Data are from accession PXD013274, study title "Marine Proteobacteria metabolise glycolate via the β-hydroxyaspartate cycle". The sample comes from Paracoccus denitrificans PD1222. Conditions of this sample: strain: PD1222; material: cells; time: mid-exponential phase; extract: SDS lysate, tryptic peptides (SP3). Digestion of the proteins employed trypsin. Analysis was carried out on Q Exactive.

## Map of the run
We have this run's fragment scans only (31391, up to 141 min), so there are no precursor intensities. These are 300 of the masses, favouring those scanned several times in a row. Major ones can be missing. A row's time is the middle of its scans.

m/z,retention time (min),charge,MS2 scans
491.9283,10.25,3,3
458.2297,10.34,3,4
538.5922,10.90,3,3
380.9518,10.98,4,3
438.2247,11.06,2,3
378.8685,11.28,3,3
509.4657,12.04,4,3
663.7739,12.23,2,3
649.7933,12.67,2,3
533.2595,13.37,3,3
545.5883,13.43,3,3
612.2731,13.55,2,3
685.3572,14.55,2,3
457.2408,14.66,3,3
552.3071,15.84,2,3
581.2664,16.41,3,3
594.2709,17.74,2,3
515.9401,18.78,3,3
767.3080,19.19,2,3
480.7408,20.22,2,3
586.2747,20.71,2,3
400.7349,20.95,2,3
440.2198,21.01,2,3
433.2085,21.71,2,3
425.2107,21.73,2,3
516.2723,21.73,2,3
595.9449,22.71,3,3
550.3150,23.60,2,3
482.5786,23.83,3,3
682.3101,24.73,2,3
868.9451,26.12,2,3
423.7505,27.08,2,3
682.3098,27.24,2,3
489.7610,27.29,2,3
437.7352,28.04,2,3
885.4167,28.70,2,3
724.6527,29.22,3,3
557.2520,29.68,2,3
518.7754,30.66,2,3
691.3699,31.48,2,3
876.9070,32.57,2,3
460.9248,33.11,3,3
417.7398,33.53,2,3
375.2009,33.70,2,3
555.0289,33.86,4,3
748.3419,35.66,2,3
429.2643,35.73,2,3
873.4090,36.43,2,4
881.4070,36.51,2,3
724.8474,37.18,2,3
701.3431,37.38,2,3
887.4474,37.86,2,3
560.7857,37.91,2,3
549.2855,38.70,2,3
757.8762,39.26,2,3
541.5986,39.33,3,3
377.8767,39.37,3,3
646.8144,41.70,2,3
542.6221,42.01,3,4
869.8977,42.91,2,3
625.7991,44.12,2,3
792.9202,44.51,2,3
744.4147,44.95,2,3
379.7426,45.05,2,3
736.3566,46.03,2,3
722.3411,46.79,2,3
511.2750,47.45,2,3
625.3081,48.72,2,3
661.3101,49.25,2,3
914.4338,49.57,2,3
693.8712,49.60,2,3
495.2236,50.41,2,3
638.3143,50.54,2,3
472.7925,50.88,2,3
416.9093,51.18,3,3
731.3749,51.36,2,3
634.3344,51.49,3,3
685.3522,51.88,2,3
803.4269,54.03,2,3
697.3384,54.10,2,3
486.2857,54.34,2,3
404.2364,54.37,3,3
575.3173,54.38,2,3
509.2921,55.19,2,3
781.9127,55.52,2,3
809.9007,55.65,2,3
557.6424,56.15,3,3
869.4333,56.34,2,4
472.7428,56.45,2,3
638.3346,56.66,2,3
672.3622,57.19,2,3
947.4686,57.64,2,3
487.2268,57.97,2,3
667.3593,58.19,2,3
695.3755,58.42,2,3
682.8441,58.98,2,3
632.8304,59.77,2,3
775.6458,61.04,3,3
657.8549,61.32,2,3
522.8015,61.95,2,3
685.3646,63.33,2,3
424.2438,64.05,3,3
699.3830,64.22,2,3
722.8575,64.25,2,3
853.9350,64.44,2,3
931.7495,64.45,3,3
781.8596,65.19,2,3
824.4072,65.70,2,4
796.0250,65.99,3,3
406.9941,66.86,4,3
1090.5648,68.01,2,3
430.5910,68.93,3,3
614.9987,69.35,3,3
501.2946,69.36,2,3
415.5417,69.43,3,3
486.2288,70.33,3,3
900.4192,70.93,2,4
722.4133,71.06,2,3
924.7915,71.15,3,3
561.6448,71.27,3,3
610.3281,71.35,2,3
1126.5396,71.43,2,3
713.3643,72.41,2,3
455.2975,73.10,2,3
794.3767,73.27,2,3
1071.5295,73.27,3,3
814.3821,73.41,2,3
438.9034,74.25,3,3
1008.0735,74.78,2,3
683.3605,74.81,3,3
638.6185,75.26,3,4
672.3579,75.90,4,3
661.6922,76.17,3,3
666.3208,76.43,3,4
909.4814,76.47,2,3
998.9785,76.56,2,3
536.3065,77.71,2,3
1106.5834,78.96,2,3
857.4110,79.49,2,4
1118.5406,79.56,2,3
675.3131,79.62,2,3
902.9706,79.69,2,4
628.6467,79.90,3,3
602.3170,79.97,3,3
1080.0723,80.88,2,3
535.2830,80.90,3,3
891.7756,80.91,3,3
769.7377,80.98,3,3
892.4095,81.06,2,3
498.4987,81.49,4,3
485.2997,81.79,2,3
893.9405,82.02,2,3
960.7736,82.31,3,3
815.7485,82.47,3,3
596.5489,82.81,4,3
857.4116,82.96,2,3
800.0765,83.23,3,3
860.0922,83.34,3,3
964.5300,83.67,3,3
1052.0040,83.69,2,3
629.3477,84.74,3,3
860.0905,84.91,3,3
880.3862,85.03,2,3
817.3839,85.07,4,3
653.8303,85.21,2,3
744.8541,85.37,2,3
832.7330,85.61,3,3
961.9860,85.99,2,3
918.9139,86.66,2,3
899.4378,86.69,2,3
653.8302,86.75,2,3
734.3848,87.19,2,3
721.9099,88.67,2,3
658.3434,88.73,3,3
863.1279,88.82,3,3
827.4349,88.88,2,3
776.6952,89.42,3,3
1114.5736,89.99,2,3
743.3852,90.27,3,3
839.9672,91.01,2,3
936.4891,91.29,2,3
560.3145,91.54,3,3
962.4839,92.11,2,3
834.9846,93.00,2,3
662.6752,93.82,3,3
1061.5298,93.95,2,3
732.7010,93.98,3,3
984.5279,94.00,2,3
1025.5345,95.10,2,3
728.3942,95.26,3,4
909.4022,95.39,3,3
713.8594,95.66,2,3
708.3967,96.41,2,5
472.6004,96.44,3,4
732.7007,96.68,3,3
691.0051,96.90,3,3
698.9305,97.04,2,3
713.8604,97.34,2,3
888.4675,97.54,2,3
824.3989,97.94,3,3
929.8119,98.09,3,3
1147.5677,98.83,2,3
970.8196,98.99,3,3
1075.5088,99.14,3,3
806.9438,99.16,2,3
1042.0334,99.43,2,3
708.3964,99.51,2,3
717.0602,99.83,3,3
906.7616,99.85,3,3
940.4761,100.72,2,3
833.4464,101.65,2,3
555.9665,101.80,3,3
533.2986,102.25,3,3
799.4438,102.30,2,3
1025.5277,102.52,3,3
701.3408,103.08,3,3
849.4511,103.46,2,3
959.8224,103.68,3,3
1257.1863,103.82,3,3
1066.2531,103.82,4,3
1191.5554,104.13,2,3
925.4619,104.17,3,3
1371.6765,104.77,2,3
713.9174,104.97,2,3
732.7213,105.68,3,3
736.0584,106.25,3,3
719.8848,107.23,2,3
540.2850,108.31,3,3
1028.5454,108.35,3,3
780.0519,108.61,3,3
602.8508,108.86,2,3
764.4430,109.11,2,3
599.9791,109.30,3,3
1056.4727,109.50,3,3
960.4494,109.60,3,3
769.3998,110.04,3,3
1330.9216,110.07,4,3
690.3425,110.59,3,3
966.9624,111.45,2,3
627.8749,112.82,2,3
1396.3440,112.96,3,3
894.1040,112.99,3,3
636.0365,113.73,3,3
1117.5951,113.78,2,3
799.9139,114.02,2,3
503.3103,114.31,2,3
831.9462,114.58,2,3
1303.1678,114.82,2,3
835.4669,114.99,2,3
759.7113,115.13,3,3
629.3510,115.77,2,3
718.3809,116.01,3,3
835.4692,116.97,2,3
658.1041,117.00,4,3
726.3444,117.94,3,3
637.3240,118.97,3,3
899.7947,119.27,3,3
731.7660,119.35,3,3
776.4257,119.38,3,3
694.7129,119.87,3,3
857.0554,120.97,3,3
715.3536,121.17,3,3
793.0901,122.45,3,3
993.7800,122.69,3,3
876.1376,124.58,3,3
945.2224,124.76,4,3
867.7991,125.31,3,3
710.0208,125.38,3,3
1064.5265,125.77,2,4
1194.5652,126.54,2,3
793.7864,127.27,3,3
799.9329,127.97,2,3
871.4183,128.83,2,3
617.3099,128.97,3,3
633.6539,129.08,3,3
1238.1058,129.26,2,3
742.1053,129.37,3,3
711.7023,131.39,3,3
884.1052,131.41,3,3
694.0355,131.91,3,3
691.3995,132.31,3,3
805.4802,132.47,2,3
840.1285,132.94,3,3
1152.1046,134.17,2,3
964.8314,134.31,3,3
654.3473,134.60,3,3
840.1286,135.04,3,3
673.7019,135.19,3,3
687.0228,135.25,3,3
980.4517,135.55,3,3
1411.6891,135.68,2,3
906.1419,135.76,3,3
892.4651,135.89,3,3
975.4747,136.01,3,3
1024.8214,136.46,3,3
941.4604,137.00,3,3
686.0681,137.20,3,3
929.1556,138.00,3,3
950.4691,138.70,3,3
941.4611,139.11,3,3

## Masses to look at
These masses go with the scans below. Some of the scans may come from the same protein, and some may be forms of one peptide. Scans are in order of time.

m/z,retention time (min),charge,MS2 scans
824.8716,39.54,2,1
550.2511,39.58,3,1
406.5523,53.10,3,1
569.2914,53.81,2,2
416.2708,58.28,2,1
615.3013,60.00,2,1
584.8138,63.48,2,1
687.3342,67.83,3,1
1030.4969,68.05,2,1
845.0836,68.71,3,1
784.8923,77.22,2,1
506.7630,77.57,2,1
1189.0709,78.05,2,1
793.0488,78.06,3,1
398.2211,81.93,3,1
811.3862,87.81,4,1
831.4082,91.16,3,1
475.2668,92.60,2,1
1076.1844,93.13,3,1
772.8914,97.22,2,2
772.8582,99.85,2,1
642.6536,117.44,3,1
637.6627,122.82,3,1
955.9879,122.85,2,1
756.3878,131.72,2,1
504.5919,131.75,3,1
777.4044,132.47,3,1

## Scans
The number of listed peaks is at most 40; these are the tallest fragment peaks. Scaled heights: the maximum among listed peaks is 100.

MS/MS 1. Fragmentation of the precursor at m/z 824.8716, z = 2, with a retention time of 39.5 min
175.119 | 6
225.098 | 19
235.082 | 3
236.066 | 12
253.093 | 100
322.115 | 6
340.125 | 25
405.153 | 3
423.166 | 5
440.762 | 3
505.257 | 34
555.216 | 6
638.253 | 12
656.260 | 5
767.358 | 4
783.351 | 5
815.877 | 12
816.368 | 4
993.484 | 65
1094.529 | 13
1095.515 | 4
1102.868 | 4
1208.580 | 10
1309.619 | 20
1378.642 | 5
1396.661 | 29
Suggested sequence: DHSTNTPIYDGIC(cam)R [almost certain]
Protein: Lysine--tRNA ligase (lysS, A1B1N2)
Peak labels: 175.119 y1, 225.098 a2, 235.082 b2-H2O, 253.093 b2, 322.115 b3-H2O, 340.125 b3, 423.166 b4-H2O, 505.257 y4, 555.216 b5, 638.253 b6-H2O, 656.260 b6, 767.358 y13++, 783.351 y6, 815.877 precursor-H2O++, 816.368 precursor-NH3++, 993.484 y8, 1094.529 y9, 1208.580 y10, 1309.619 y11, 1378.642 y12-H2O, 1396.661 y12

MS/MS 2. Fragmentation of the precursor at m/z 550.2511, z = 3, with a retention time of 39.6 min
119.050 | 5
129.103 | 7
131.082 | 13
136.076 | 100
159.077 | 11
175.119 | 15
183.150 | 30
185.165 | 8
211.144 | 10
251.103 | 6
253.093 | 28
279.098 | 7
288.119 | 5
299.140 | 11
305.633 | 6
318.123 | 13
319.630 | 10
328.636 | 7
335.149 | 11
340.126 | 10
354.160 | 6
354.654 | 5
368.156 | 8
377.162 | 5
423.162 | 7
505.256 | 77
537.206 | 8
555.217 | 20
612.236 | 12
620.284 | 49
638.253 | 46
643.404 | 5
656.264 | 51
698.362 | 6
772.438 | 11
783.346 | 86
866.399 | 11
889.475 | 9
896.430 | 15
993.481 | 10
The same neutral mass as scan 1, at another charge and at about the same time. Recurring here: that scan's b2, b3, b5, b6, y1, y4, y6 and y8.
Suggested sequence: DHSTNTPIYDGIC(cam)R [almost certain]
Protein: Lysine--tRNA ligase (lysS, A1B1N2)
Peak labels: 136.076 immonium Y, 175.119 y1, 183.150 int. PI-CO, 211.144 int. PI, 251.103 int. YD-CO, 253.093 b2, 279.098 int. YD, 318.123 y2-NH3, 319.630 b6-H2O++, 328.636 b6++, 335.149 y2, 340.126 b3, 368.156 b7-H2O++, 377.162 b7++, 423.162 b4-H2O, 505.256 y4, 537.206 b5-H2O, 555.217 b5, 620.284 y5, 638.253 b6-H2O, 656.264 b6, 783.346 y6, 866.399 b8, 896.430 y7, 993.481 y8

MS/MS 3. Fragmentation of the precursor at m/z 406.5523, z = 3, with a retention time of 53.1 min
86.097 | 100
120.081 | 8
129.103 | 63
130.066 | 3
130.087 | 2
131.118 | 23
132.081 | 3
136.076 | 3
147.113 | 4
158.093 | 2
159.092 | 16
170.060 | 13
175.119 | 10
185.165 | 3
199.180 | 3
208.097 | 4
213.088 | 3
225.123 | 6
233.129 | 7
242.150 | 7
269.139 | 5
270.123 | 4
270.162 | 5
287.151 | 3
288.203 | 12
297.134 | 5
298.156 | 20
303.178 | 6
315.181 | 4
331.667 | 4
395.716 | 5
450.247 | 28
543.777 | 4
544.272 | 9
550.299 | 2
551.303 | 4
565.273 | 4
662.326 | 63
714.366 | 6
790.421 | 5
Suggested sequence: LQWKPDFGAR [almost certain]
Protein: Lysine--tRNA ligase (lysS, A1B1N2)
Peak labels: 86.097 immonium L/I, 120.081 immonium F, 158.093 y1-NH3, 159.092 immonium W, 175.119 y1, 213.088 int. PD, 225.123 b2-NH3, 242.150 b2, 303.178 y3, 315.181 int. WK, 331.667 y6++, 395.716 y7++, 450.247 y4, 543.777 y9-H2O++, 544.272 y9-NH3++, 565.273 y5, 662.326 y6, 790.421 y7

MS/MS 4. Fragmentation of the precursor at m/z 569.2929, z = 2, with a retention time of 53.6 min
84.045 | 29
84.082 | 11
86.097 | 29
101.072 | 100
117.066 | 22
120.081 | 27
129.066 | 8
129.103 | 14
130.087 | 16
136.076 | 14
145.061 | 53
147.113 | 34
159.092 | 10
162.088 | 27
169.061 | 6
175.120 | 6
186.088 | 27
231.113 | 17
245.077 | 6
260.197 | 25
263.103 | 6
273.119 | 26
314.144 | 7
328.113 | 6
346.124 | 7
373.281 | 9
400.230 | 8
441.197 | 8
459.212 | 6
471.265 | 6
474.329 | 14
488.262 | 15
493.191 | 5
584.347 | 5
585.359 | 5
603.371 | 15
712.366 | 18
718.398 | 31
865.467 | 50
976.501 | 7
Suggested sequence: SGQFDETLLK [almost certain]
Protein: Lysine--tRNA ligase (lysS, A1B1N2)
Peak labels: 84.045 immonium E-H2O, 84.082 immonium K-NH3, 86.097 immonium L/I, 101.072 immonium Q, 117.066 a2, 120.081 immonium F, 129.103 y1-H2O, 130.087 y1-NH3, 145.061 b2, 147.113 y1, 186.088 int. GQ, 245.077 int. DE, 260.197 y2, 263.103 int. FD, 273.119 b3, 328.113 int. DET-H2O, 346.124 int. DET, 373.281 y3, 459.212 int. DETL, 474.329 y4, 488.262 y8-H2O++, 493.191 int. FDET, 585.359 y5-H2O, 603.371 y5, 718.398 y6, 865.467 y7, 976.501 y8-NH3

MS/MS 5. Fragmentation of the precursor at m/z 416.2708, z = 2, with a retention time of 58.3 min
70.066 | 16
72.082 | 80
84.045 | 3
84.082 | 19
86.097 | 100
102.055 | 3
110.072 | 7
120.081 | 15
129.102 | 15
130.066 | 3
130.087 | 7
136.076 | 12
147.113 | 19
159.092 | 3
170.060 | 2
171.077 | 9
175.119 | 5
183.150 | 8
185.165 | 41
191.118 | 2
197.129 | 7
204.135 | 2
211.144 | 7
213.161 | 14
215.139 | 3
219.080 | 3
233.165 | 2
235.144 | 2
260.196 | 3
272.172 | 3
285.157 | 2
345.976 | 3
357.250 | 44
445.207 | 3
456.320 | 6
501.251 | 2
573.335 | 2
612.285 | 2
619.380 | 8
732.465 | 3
Suggested sequence: VLYVPIK [almost certain]
Protein: Lysine--tRNA ligase (lysS, A1B1N2)
Peak labels: 70.066 immonium P, 72.082 immonium V, 84.082 immonium K-NH3, 86.097 immonium L/I, 129.102 y1-H2O, 130.087 y1-NH3, 136.076 immonium Y, 147.113 y1, 183.150 int. PI-CO, 185.165 a2, 197.129 int. VP, 211.144 int. PI, 213.161 b2, 260.196 y2, 357.250 y3, 456.320 y4, 619.380 y5, 732.465 y6

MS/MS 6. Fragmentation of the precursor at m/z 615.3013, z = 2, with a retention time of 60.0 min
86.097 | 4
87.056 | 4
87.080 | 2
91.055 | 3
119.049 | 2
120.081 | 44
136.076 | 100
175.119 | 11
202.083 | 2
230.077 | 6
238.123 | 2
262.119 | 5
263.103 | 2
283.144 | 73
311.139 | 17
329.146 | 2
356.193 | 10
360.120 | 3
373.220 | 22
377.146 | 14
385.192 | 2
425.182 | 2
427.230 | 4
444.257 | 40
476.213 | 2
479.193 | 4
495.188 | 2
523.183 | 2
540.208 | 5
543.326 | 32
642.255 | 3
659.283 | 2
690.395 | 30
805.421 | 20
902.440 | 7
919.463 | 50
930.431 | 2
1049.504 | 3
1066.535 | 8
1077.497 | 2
Suggested sequence: YFNDFVAPTR [almost certain]
Protein: Lysine--tRNA ligase (lysS, A1B1N2)
Peak labels: 87.056 immonium N, 120.081 immonium F, 136.076 immonium Y, 175.119 y1, 202.083 int. ND-CO, 230.077 int. ND, 262.119 int. FN, 263.103 int. DF, 283.144 a2, 311.139 b2, 356.193 y3-NH3, 373.220 y3, 377.146 int. FND, 425.182 b3, 427.230 y4-NH3, 444.257 y4, 476.213 int. NDFV, 523.183 b4-NH3, 540.208 b4, 543.326 y5, 690.395 y6, 805.421 y7, 902.440 y8-NH3, 919.463 y8, 1049.504 y9-NH3, 1066.535 y9

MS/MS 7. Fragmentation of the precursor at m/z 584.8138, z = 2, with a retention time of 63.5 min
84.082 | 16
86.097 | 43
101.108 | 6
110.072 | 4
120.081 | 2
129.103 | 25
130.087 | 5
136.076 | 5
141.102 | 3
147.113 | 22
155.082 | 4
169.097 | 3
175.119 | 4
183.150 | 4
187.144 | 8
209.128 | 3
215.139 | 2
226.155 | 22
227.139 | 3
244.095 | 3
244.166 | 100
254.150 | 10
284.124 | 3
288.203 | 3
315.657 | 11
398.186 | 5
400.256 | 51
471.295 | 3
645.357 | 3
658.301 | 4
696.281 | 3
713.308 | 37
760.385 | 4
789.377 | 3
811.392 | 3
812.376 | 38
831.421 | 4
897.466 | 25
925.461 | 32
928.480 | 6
Suggested sequence: RMYFDVIPK [almost certain]
Protein: Lysine--tRNA ligase (lysS, A1B1N2)
Peak labels: 84.082 immonium K-NH3, 86.097 immonium L/I, 101.108 immonium K, 120.081 immonium F, 129.103 y1-H2O, 130.087 y1-NH3, 136.076 immonium Y, 147.113 y1, 226.155 y2-H2O, 227.139 y2-NH3, 244.166 y2, 696.281 b5-NH3, 713.308 b5, 812.376 b6, 897.466 a7, 925.461 b7

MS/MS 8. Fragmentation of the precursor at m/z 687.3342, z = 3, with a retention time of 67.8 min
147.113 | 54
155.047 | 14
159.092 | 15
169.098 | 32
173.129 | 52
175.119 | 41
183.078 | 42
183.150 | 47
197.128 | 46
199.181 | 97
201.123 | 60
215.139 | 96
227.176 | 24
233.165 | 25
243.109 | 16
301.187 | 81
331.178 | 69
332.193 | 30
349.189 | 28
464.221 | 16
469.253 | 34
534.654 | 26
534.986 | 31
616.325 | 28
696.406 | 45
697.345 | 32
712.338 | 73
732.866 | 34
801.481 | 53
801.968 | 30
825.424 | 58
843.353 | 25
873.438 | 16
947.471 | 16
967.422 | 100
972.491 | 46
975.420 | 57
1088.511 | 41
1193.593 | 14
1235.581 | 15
Suggested sequence: APEHFTYELFLDQHGQK [almost certain]
Protein: Lysine--tRNA ligase (lysS, A1B1N2)
Peak labels: 147.113 y1, 169.098 b2, 332.193 y3, 469.253 y4, 712.338 y6, 825.424 y7, 972.491 y8, 975.420 b8, 1088.511 b9, 1235.581 b10

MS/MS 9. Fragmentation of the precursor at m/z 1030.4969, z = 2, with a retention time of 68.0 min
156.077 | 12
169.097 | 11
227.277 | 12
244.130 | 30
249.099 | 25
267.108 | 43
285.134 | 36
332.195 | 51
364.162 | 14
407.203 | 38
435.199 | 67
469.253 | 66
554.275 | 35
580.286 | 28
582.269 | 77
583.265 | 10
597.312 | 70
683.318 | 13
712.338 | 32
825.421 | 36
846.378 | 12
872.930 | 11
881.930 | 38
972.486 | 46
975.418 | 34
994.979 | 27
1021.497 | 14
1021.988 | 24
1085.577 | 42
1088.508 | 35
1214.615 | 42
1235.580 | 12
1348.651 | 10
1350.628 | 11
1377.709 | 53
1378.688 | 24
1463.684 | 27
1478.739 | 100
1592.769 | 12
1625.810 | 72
Same neutral mass as scan 8, in a different charge state and at about the same time. The peaks in common include that scan's b8, b9, b10, y3, y4, y6, y7 and y8.
Suggested sequence: APEHFTYELFLDQHGQK [almost certain]
Protein: Lysine--tRNA ligase (lysS, A1B1N2)
Peak labels: 169.097 b2, 249.099 int. EH-H2O, 267.108 int. EH, 285.134 int. HF, 332.195 y3, 364.162 int. PEH, 407.203 a4, 435.199 b4, 469.253 y4, 554.275 a5, 580.286 y5-NH3, 582.269 b5, 597.312 y5, 683.318 b6, 712.338 y6, 825.421 y7, 846.378 b7, 872.930 y14-H2O++, 881.930 y14++, 972.486 y8, 975.418 b8, 994.979 y16++, 1021.497 precursor-H2O++, 1021.988 precursor-NH3++, 1085.577 y9, 1088.508 b9, 1214.615 y10, 1235.580 b10, 1348.651 b11, 1463.684 b12, 1478.739 y12, 1625.810 y13

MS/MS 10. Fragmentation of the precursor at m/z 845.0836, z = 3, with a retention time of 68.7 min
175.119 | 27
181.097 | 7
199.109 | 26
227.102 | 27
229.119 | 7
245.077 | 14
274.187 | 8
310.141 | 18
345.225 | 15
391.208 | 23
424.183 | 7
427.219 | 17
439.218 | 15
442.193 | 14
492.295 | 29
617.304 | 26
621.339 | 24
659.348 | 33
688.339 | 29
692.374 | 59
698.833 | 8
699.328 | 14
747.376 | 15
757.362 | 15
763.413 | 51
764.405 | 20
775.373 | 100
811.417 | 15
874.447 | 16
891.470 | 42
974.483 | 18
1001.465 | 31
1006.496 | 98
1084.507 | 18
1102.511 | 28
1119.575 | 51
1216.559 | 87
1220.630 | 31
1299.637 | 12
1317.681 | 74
Suggested sequence: RYAPEASPETNPTLDQAAEFAVR [almost certain]
Protein: Lysine--tRNA ligase (lysS, A1B1N2)
Peak labels: 175.119 y1, 181.097 int. PT-H2O, 199.109 int. PT, 227.102 int. PE, 229.119 int. LD, 274.187 y2, 345.225 y3, 391.208 b3, 427.219 int. PTLD, 442.193 int. PETN, 492.295 y4, 617.304 b5, 621.339 y5, 659.348 y12++, 688.339 b6, 692.374 y6, 698.833 b13-H2O++, 699.328 b13-NH3++, 747.376 a7, 757.362 b7-H2O, 763.413 y7, 775.373 b7, 874.447 y8-NH3, 891.470 y8, 1001.465 b9, 1006.496 y9, 1084.507 b10-H2O, 1102.511 b10, 1119.575 y10, 1216.559 b11, 1220.630 y11, 1317.681 y12

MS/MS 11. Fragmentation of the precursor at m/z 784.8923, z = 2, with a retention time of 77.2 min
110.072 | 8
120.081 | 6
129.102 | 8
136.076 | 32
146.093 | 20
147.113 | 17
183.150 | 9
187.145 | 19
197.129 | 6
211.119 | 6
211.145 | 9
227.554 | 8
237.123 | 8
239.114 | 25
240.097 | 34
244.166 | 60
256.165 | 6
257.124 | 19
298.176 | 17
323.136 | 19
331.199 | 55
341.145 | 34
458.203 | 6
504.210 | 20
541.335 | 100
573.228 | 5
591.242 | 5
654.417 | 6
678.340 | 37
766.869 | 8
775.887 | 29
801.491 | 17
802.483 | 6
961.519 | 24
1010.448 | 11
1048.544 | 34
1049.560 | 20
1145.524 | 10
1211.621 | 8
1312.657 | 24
Suggested sequence: QQTYSC(cam)FLPISPK [almost certain]
Protein: Lysine--tRNA ligase (lysS, A1B1N2)
Peak labels: 120.081 immonium F, 129.102 y1-H2O, 136.076 immonium Y, 147.113 y1, 183.150 int. LP-CO, 211.145 int. LP, 239.114 b2-H2O, 240.097 b2-NH3, 244.166 y2, 257.124 b2, 298.176 int. PIS, 331.199 y3, 341.145 b3-NH3, 504.210 b4-NH3, 541.335 y5, 591.242 b5-NH3, 654.417 y6, 775.887 precursor-H2O++, 801.491 y7, 961.519 y8, 1010.448 b8-H2O, 1048.544 y9, 1211.621 y10, 1312.657 y11

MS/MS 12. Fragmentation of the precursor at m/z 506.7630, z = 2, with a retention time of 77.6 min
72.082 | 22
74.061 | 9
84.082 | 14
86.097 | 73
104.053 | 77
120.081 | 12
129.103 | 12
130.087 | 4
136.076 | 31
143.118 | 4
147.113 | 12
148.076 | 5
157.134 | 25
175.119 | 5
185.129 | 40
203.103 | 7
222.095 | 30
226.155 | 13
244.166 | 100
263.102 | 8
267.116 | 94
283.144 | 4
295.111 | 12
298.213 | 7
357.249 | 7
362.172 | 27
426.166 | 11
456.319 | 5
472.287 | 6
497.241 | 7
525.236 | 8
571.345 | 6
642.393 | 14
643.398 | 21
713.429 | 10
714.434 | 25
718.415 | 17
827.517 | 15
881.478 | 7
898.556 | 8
Suggested sequence: MYFDVIPK [almost certain]
Protein: Lysine--tRNA ligase (lysS, A1B1N2)
Peak labels: 72.082 immonium V, 84.082 immonium K-NH3, 86.097 immonium L/I, 104.053 immonium M, 120.081 immonium F, 129.103 y1-H2O, 130.087 y1-NH3, 136.076 immonium Y, 147.113 y1, 226.155 y2-H2O, 244.166 y2, 263.102 int. FD, 267.116 a2, 295.111 b2, 357.249 y3, 362.172 int. FDV, 426.166 int. YFD, 456.319 y4, 525.236 int. YFDV, 571.345 y5, 718.415 y6, 881.478 y7
Apparently also in the isolation window: IALAGLSPLR/2 at m/z 505.82, with 175.119 y1, 185.129 b2, 298.213 b3, 472.287 y4, 642.393 y6, 713.429 y7

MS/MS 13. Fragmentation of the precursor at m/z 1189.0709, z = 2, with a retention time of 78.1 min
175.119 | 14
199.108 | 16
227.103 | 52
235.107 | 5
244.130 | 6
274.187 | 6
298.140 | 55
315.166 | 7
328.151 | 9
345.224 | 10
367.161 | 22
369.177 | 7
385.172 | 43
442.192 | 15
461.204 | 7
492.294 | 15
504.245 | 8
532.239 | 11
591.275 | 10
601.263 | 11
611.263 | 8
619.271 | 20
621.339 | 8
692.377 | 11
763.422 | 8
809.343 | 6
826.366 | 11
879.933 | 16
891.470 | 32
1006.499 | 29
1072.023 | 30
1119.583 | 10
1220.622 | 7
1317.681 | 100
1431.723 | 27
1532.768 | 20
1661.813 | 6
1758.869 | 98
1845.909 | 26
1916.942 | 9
Compared with scan 10, this peptide measures about 156.10 Da lighter. The peaks in common include that scan's y5, y6, y7, y8, y9, y10, y11 and y12. Shifted by that mass: scan 10's b3 to 235.107 (b2 here), b5 to 461.204 (b4 here), b6 to 532.239 (b5 here), b7 to 619.271 (b6 here).
Suggested sequence: YAPEASPETNPTLDQAAEFAVR [almost certain]
Protein: Lysine--tRNA ligase (lysS, A1B1N2)
Peak labels: 175.119 y1, 199.108 int. PT, 227.103 int. PE, 235.107 b2, 274.187 y2, 298.140 int. APE, 328.151 int. PET, 345.224 y3, 369.177 int. APEA, 385.172 int. PEAS, 442.192 int. PETN, 461.204 b4, 492.294 y4, 504.245 a5, 532.239 b5, 591.275 a6, 601.263 b6-H2O, 619.271 b6, 621.339 y5, 692.377 y6, 763.422 y7, 879.933 y16++, 891.470 y8, 1006.499 y9, 1072.023 y20++, 1119.583 y10, 1220.622 y11, 1317.681 y12, 1431.723 y13, 1532.768 y14, 1661.813 y15, 1758.869 y16, 1845.909 y17, 1916.942 y18

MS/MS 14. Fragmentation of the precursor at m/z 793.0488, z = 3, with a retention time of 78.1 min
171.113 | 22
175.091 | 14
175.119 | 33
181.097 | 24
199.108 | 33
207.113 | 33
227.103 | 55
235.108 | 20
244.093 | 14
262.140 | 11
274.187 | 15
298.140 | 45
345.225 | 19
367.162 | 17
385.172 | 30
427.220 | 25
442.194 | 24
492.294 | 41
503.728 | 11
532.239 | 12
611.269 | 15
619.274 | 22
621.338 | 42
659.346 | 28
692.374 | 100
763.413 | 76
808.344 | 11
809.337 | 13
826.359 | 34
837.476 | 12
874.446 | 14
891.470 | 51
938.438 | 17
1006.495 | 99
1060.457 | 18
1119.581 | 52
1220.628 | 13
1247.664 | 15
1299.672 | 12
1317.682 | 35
Same neutral mass as scan 13, in a different charge state and at about the same time. Shared peaks include scan 13's y5, y6, y7, y8, y9, y10, y11 and y12.
Suggested sequence: YAPEASPETNPTLDQAAEFAVR [almost certain]
Protein: Lysine--tRNA ligase (lysS, A1B1N2)
Peak labels: 171.113 int. AV, 175.119 y1, 181.097 int. PT-H2O, 199.108 int. PT, 207.113 a2, 227.103 int. PE, 235.108 b2, 244.093 int. DQ, 274.187 y2, 298.140 int. APE, 345.225 y3, 385.172 int. PEAS, 427.220 int. PTLD, 442.194 int. PETN, 492.294 y4, 532.239 b5, 611.269 int. PEASPE, 619.274 b6, 621.338 y5, 659.346 y12++, 692.374 y6, 763.413 y7, 874.446 y8-NH3, 891.470 y8, 1006.495 y9, 1060.457 b10, 1119.581 y10, 1220.628 y11, 1299.672 y12-H2O, 1317.682 y12

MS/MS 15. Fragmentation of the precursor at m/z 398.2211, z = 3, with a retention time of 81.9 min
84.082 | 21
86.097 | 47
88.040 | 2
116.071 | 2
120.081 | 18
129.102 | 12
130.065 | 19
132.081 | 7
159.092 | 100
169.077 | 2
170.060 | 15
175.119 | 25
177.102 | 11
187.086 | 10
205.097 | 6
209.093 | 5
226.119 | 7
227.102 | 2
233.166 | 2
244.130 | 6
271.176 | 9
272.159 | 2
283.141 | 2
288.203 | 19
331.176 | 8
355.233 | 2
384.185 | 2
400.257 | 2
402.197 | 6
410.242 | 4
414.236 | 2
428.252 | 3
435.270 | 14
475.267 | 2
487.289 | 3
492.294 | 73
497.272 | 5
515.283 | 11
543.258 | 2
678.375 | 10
Suggested sequence: DKTGLWGFIR [almost certain]
Protein: Lysine--tRNA ligase (lysS, A1B1N2)
Peak labels: 84.082 immonium K-NH3, 86.097 immonium L/I, 88.040 a1, 120.081 immonium F, 159.092 immonium W, 175.119 y1, 177.102 int. GF-CO, 205.097 int. GF, 226.119 b2-H2O, 227.102 b2-NH3, 244.130 b2, 271.176 y2-NH3, 272.159 int. TGL, 288.203 y2, 331.176 y5-NH3++, 384.185 b4-H2O, 400.257 int. KTGL, 402.197 b4, 435.270 y3, 475.267 y8++, 487.289 a5, 492.294 y4, 497.272 b5-H2O, 515.283 b5, 678.375 y5

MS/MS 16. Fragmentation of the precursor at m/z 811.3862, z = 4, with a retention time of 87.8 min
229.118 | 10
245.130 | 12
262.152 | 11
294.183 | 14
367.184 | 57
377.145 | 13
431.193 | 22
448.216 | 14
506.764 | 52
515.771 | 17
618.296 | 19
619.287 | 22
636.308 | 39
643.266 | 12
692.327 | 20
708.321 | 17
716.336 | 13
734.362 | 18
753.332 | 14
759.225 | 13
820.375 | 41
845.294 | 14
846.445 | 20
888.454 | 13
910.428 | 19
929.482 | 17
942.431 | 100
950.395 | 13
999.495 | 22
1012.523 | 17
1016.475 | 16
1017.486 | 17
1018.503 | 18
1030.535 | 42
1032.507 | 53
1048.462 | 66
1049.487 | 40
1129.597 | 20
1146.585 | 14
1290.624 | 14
Suggested sequence: QHLQEPLTTVPDPFGEYGSFGAHNNAM(ox)LR [highly likely]
Protein: Lysine--tRNA ligase (lysS, A1B1N2)
Peak labels: 245.130 b4-H2O++, 367.184 b6++, 431.193 int. PFGE, 515.771 b9-H2O++, 618.296 b5-H2O, 619.287 b5-NH3, 636.308 b5, 716.336 b6-NH3, 734.362 y6, 820.375 y15++, 846.445 b7, 910.428 y17-CH4SO++, 929.482 b8-H2O, 942.431 y17++, 999.495 y9, 1016.475 y19-CH4SO++, 1030.535 b9-H2O, 1048.462 y19++, 1129.597 b10-H2O, 1290.624 y12

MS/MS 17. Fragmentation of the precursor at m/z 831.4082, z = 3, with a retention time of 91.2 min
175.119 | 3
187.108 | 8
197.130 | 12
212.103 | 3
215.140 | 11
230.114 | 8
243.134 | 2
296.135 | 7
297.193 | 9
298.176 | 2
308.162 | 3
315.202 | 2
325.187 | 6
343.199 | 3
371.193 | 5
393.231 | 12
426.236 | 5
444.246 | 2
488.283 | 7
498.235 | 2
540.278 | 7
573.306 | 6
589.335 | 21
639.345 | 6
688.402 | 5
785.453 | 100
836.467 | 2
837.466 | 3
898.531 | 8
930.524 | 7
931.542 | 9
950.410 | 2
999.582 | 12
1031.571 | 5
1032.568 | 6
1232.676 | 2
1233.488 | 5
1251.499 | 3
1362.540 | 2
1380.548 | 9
Suggested sequence: AGTITFDDEDGEELTLPVTGGQVK [almost certain]
Protein: Lysine--tRNA ligase (lysS, A1B1N2)
Peak labels: 197.130 int. PV, 212.103 b3-H2O, 215.140 int. TI, 230.114 b3, 243.134 int. EL, 298.176 int. PVT, 315.202 a4, 325.187 b4-H2O, 343.199 b4, 393.231 y8++, 426.236 b5-H2O, 444.246 b5, 488.283 y5, 540.278 int. PVTGGQ, 573.306 b6-H2O, 589.335 y6, 688.402 y7, 785.453 y8, 898.531 y9, 950.410 b9, 999.582 y10, 1233.488 b12-H2O, 1251.499 b12, 1362.540 b13-H2O, 1380.548 b13

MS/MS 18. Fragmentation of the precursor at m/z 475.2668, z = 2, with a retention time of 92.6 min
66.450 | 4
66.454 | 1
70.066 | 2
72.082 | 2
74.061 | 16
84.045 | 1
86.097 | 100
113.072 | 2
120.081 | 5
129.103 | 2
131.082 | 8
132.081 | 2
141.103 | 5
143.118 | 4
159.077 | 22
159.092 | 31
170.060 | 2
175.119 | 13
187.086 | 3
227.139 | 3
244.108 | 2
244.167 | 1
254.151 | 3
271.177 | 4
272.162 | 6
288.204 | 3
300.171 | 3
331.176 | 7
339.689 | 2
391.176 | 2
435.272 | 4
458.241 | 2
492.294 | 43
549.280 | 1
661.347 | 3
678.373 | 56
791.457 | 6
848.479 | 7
Compared with scan 15, the neutral mass is about 243.12 Da lighter. The peaks in common include scan 15's y1, y2, y3, y4 and y5. Moved by the same mass: scan 15's b4 to 159.077 (b2 here), b5 to 272.162 (b3 here).
Suggested sequence: TGLWGFIR [almost certain]
Protein: Lysine--tRNA ligase (lysS, A1B1N2)
Peak labels: 74.061 a1, 86.097 immonium L/I, 120.081 immonium F, 131.082 a2, 159.077 b2, 159.092 immonium W, 175.119 y1, 244.108 int. WG, 244.167 a3, 254.151 b3-H2O, 271.177 y2-NH3, 272.162 b3, 288.204 y2, 300.171 int. LW, 331.176 y5-NH3++, 339.689 y5++, 391.176 int. WGF, 435.272 y3, 458.241 b4, 492.294 y4, 661.347 y5-NH3, 678.373 y5, 791.457 y6, 848.479 y7

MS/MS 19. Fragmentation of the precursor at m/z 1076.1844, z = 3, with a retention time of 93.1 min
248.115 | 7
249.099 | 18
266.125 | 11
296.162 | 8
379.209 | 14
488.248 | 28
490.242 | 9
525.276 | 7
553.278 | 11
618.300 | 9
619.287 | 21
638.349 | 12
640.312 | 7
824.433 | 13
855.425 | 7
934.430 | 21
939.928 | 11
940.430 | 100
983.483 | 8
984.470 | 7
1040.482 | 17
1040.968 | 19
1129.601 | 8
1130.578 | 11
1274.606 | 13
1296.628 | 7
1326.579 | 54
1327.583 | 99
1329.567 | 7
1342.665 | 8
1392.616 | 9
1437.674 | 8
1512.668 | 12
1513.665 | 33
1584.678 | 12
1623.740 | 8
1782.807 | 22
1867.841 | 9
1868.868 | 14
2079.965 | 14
Suggested sequence: QHLQEPLTTVPDPFGEYGSFGAHNNAMLR [highly likely]
Protein: Lysine--tRNA ligase (lysS, A1B1N2)
Peak labels: 248.115 b2-H2O, 249.099 b2-NH3, 266.125 b2, 379.209 b3, 490.242 b4-NH3, 618.300 b5-H2O, 619.287 b5-NH3, 855.425 y7, 934.430 y17++, 983.483 y9, 1129.601 b10-H2O, 1130.578 b10-NH3, 1274.606 y12, 1342.665 b12-NH3, 1437.674 y13, 1623.740 y15, 1867.841 y17

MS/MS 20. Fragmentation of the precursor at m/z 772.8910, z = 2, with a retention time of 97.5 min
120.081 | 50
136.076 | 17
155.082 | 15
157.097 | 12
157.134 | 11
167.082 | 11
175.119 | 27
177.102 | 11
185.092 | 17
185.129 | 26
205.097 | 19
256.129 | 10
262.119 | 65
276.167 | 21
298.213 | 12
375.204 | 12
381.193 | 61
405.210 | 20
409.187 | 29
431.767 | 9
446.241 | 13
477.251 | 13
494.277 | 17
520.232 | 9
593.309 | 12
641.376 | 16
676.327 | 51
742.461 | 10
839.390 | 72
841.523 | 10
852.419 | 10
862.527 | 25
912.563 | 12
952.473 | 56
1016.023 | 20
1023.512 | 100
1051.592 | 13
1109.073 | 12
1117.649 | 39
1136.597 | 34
Suggested sequence: FGGFIALYGVDETR [almost certain]
Protein: Lysine--tRNA ligase (lysS, A1B1N2)
Peak labels: 120.081 immonium F, 136.076 immonium Y, 157.097 int. GV, 157.134 int. IA-CO, 175.119 y1, 177.102 a2, 185.129 int. IA, 205.097 b2, 262.119 b3, 276.167 y2, 298.213 int. IAL, 375.204 int. GGFI, 381.193 a4, 405.210 y3, 409.187 b4, 520.232 y4, 593.309 b6, 676.327 y6, 839.390 y7, 952.473 y8, 1023.512 y9, 1136.597 y10

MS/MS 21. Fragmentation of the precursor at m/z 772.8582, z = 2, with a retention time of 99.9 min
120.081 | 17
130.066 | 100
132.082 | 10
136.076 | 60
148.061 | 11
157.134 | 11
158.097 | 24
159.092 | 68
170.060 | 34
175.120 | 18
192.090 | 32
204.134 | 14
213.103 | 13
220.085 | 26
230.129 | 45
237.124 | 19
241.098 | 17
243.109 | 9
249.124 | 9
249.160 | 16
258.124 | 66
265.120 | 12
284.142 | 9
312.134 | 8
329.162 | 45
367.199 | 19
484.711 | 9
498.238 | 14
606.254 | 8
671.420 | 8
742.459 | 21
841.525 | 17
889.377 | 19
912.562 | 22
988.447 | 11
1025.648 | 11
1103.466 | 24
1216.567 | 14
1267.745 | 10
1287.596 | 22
Suggested sequence: WAALDVDFEMYGK [almost certain]
Protein: Lysine--tRNA ligase (lysS, A1B1N2)
Peak labels: 120.081 immonium F, 136.076 immonium Y, 159.092 immonium W, 204.134 y2, 230.129 a2, 258.124 b2, 329.162 b3, 367.199 y3, 498.238 y4, 889.377 y7, 988.447 y8, 1103.466 y9, 1216.567 y10, 1287.596 y11

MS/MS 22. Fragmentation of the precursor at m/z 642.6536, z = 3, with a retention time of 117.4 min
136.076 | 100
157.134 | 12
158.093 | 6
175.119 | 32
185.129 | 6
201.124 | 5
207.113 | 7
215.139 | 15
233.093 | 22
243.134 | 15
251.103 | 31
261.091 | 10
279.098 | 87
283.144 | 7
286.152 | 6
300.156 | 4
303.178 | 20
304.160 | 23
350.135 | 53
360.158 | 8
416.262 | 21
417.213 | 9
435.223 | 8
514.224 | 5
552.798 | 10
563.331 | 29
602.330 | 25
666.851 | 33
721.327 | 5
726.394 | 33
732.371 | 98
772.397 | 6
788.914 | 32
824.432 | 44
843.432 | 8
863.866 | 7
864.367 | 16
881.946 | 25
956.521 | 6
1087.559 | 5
Suggested sequence: YDAIMEVMLASLREER [almost certain]
Protein: Lysine--tRNA ligase (lysS, A1B1N2)
Peak labels: 136.076 immonium Y, 157.134 int. AI-CO, 158.093 y1-NH3, 175.119 y1, 185.129 int. AI, 201.124 int. SL, 251.103 a2, 261.091 int. ME, 279.098 b2, 286.152 y2-H2O, 300.156 int. DAI, 304.160 y2, 350.135 b3, 360.158 int. MEV, 552.798 y9++, 602.330 y10++, 666.851 y11++, 732.371 y12++, 772.397 y6-NH3, 788.914 y13++, 824.432 y14++, 843.432 y7-NH3, 881.946 y15++, 956.521 y8-NH3, 1087.559 y9-NH3

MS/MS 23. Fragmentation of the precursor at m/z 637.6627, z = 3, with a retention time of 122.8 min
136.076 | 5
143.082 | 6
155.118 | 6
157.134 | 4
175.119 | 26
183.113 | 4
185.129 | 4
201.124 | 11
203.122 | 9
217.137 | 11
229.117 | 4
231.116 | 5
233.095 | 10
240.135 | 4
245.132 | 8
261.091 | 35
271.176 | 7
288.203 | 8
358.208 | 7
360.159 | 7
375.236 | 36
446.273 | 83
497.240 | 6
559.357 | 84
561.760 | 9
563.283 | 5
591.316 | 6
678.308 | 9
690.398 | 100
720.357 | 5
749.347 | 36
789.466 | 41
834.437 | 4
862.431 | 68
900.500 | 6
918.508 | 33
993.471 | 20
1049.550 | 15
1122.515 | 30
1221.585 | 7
Suggested sequence: AAEKYDAIMEVMLASLR [almost certain]
Protein: Lysine--tRNA ligase (lysS, A1B1N2)
Peak labels: 136.076 immonium Y, 143.082 b2, 157.134 int. AI-CO, 175.119 y1, 183.113 int. SL-H2O, 185.129 int. AI, 201.124 int. SL, 203.122 int. VM-CO, 217.137 int. IM-CO, 229.117 int. EV, 231.116 int. VM, 233.095 int. ME-CO, 245.132 int. IM, 261.091 int. ME, 271.176 y2-NH3, 288.203 y2, 358.208 y3-NH3, 360.159 int. MEV, 375.236 y3, 446.273 y4, 497.240 b9++, 559.357 y5, 561.760 b10++, 563.283 b5, 678.308 b6, 690.398 y6, 749.347 b7, 789.466 y7, 834.437 a8, 862.431 b8, 900.500 y8-H2O, 918.508 y8, 993.471 b9, 1049.550 y9, 1122.515 b10, 1221.585 b11

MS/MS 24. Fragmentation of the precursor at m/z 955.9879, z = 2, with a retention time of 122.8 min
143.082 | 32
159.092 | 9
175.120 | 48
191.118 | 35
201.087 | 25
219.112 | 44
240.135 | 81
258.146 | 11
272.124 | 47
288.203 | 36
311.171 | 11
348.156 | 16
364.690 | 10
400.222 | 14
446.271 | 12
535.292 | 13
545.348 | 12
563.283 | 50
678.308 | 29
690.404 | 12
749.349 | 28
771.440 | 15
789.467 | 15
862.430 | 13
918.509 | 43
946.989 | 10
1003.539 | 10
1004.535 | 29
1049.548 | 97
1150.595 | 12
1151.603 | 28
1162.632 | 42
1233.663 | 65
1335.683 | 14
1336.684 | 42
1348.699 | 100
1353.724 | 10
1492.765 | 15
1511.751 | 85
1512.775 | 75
The same neutral mass as scan 23, at another charge and at about the same time. The peaks in common include that scan's b8, y1, y2, y4, y6, y7, y8 and y9.
Suggested sequence: AAEKYDAIMEVMLASLR [almost certain]
Protein: Lysine--tRNA ligase (lysS, A1B1N2)
Peak labels: 143.082 b2, 175.120 y1, 201.087 int. AE, 240.135 int. EK-H2O, 258.146 int. EK, 272.124 b3, 288.203 y2, 400.222 b4, 446.271 y4, 535.292 a5, 563.283 b5, 678.308 b6, 690.404 y6, 749.349 b7, 789.467 y7, 862.430 b8, 918.509 y8, 946.989 precursor-H2O++, 1049.548 y9, 1162.632 y10, 1233.663 y11, 1348.699 y12, 1511.751 y13
Apparently also in the isolation window: FAEAGVGQFGSGWAWLVK/2 at m/z 955.49, with 219.112 b2, 348.156 b3, 545.348 y4, 1003.539 y9, 1335.683 y12

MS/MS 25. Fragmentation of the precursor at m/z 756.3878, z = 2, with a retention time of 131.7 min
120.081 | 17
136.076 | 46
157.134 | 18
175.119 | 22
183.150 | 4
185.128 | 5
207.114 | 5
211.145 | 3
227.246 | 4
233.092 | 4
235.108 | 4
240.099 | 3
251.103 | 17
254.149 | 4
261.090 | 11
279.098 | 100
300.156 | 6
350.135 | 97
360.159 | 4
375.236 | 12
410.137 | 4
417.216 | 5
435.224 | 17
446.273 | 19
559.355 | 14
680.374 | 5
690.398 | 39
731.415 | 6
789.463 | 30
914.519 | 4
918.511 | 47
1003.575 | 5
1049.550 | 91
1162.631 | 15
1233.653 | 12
Compared with scan 24, this peptide measures about 399.20 Da lighter. Shared peaks include scan 24's y1, y4, y6, y7, y8, y9 and y10.
Suggested sequence: YDAIMEVMLASLR [highly likely]
Protein: Lysine--tRNA ligase (lysS, A1B1N2)
Peak labels: 136.076 immonium Y, 157.134 int. AI-CO, 175.119 y1, 185.128 int. AI, 251.103 a2, 261.090 b2-H2O, 279.098 b2, 300.156 int. DAI, 350.135 b3, 360.159 int. MEV, 375.236 y3, 446.273 y4, 559.355 y5, 690.398 y6, 789.463 y7, 918.511 y8, 1049.550 y9, 1162.631 y10

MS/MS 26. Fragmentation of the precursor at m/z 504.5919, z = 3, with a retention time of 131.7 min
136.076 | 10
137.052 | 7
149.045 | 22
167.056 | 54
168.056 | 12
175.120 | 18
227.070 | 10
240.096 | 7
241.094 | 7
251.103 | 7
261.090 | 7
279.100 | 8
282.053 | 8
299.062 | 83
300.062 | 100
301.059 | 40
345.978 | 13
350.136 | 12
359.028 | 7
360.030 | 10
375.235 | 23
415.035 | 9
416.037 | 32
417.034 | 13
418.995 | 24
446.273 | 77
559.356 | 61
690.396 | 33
Same neutral mass as scan 25, in a different charge state and at about the same time. Shared peaks include scan 25's b2, b3, y1, y3, y4, y5 and y6.
Suggested sequence: YDAIMEVMLASLR [almost certain]
Protein: Lysine--tRNA ligase (lysS, A1B1N2)
Peak labels: 136.076 immonium Y, 175.120 y1, 251.103 a2, 261.090 b2-H2O, 279.100 b2, 350.136 b3, 375.235 y3, 446.273 y4, 559.356 y5, 690.396 y6

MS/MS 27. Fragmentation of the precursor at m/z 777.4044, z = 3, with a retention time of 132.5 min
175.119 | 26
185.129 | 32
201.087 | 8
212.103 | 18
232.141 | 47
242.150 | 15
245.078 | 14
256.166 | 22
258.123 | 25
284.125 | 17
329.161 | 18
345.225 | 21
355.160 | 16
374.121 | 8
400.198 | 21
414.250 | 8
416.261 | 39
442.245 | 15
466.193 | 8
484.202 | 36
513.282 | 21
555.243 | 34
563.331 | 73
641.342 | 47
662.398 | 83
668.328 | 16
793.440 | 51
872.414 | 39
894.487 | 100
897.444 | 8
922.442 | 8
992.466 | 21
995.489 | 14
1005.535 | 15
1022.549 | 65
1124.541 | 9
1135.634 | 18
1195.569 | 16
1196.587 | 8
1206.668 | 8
Suggested sequence: LAAWAQPADAEALQTMVFAIGR [almost certain]
Protein: Lysine--tRNA ligase (lysS, A1B1N2)
Peak labels: 175.119 y1, 185.129 b2, 201.087 int. AE, 232.141 y2, 242.150 int. LQ, 256.166 b3, 258.123 int. AW, 284.125 int. PAD, 329.161 int. AAW, 345.225 y3, 355.160 int. PADA, 400.198 int. AAWA, 414.250 a4, 416.261 y4, 442.245 b4, 484.202 int. PADAE, 513.282 b5, 555.243 int. PADAEA, 563.331 y5, 641.342 b6, 662.398 y6, 793.440 y7, 894.487 y8, 995.489 b10, 1022.549 y9, 1124.541 b11, 1135.634 y10, 1195.569 b12, 1206.668 y11

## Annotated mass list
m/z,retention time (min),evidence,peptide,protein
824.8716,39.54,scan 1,DHSTNTPIYDGIC(cam)R,lysS
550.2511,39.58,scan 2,DHSTNTPIYDGIC(cam)R,lysS
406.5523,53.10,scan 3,LQWKPDFGAR,lysS
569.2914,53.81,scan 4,SGQFDETLLK,lysS
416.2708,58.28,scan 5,VLYVPIK,lysS
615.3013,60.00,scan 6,YFNDFVAPTR,lysS
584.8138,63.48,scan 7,RMYFDVIPK,lysS
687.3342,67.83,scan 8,APEHFTYELFLDQHGQK,lysS
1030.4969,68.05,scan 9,APEHFTYELFLDQHGQK,lysS
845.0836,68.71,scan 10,RYAPEASPETNPTLDQAAEFAVR,lysS
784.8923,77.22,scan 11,QQTYSC(cam)FLPISPK,lysS
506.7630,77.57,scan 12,MYFDVIPK,lysS
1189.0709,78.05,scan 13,YAPEASPETNPTLDQAAEFAVR,lysS
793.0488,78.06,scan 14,YAPEASPETNPTLDQAAEFAVR,lysS
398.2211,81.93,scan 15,DKTGLWGFIR,lysS
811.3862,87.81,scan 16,QHLQEPLTTVPDPFGEYGSFGAHNNAM(ox)LR,lysS
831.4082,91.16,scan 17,AGTITFDDEDGEELTLPVTGGQVK,lysS
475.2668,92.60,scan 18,TGLWGFIR,lysS
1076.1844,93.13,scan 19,QHLQEPLTTVPDPFGEYGSFGAHNNAMLR,lysS
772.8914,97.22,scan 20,FGGFIALYGVDETR,lysS
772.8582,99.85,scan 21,WAALDVDFEMYGK,lysS
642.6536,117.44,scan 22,YDAIMEVMLASLREER,lysS
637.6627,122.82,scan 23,AAEKYDAIMEVMLASLR,lysS
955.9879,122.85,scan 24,AAEKYDAIMEVMLASLR,lysS
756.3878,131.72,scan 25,YDAIMEVMLASLR,lysS
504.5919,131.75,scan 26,YDAIMEVMLASLR,lysS
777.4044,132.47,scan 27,LAAWAQPADAEALQTMVFAIGR,lysS

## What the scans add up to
- Scans 1, 2, 3, 4, 5, 6, 7, 8, 9, 10, 11, 12, 13, 14, 15, 16, 17, 18, 19, 20, 21, 22, 23, 24, 25, 26 and 27: 21 peptides of Lysine--tRNA ligase (lysS, A1B1N2). These scans cover residues 101-129, 150-192, 196-202, 208-268, 274-290, 326-334, 390-432, 452-473 and 500-513 of its 530 residues.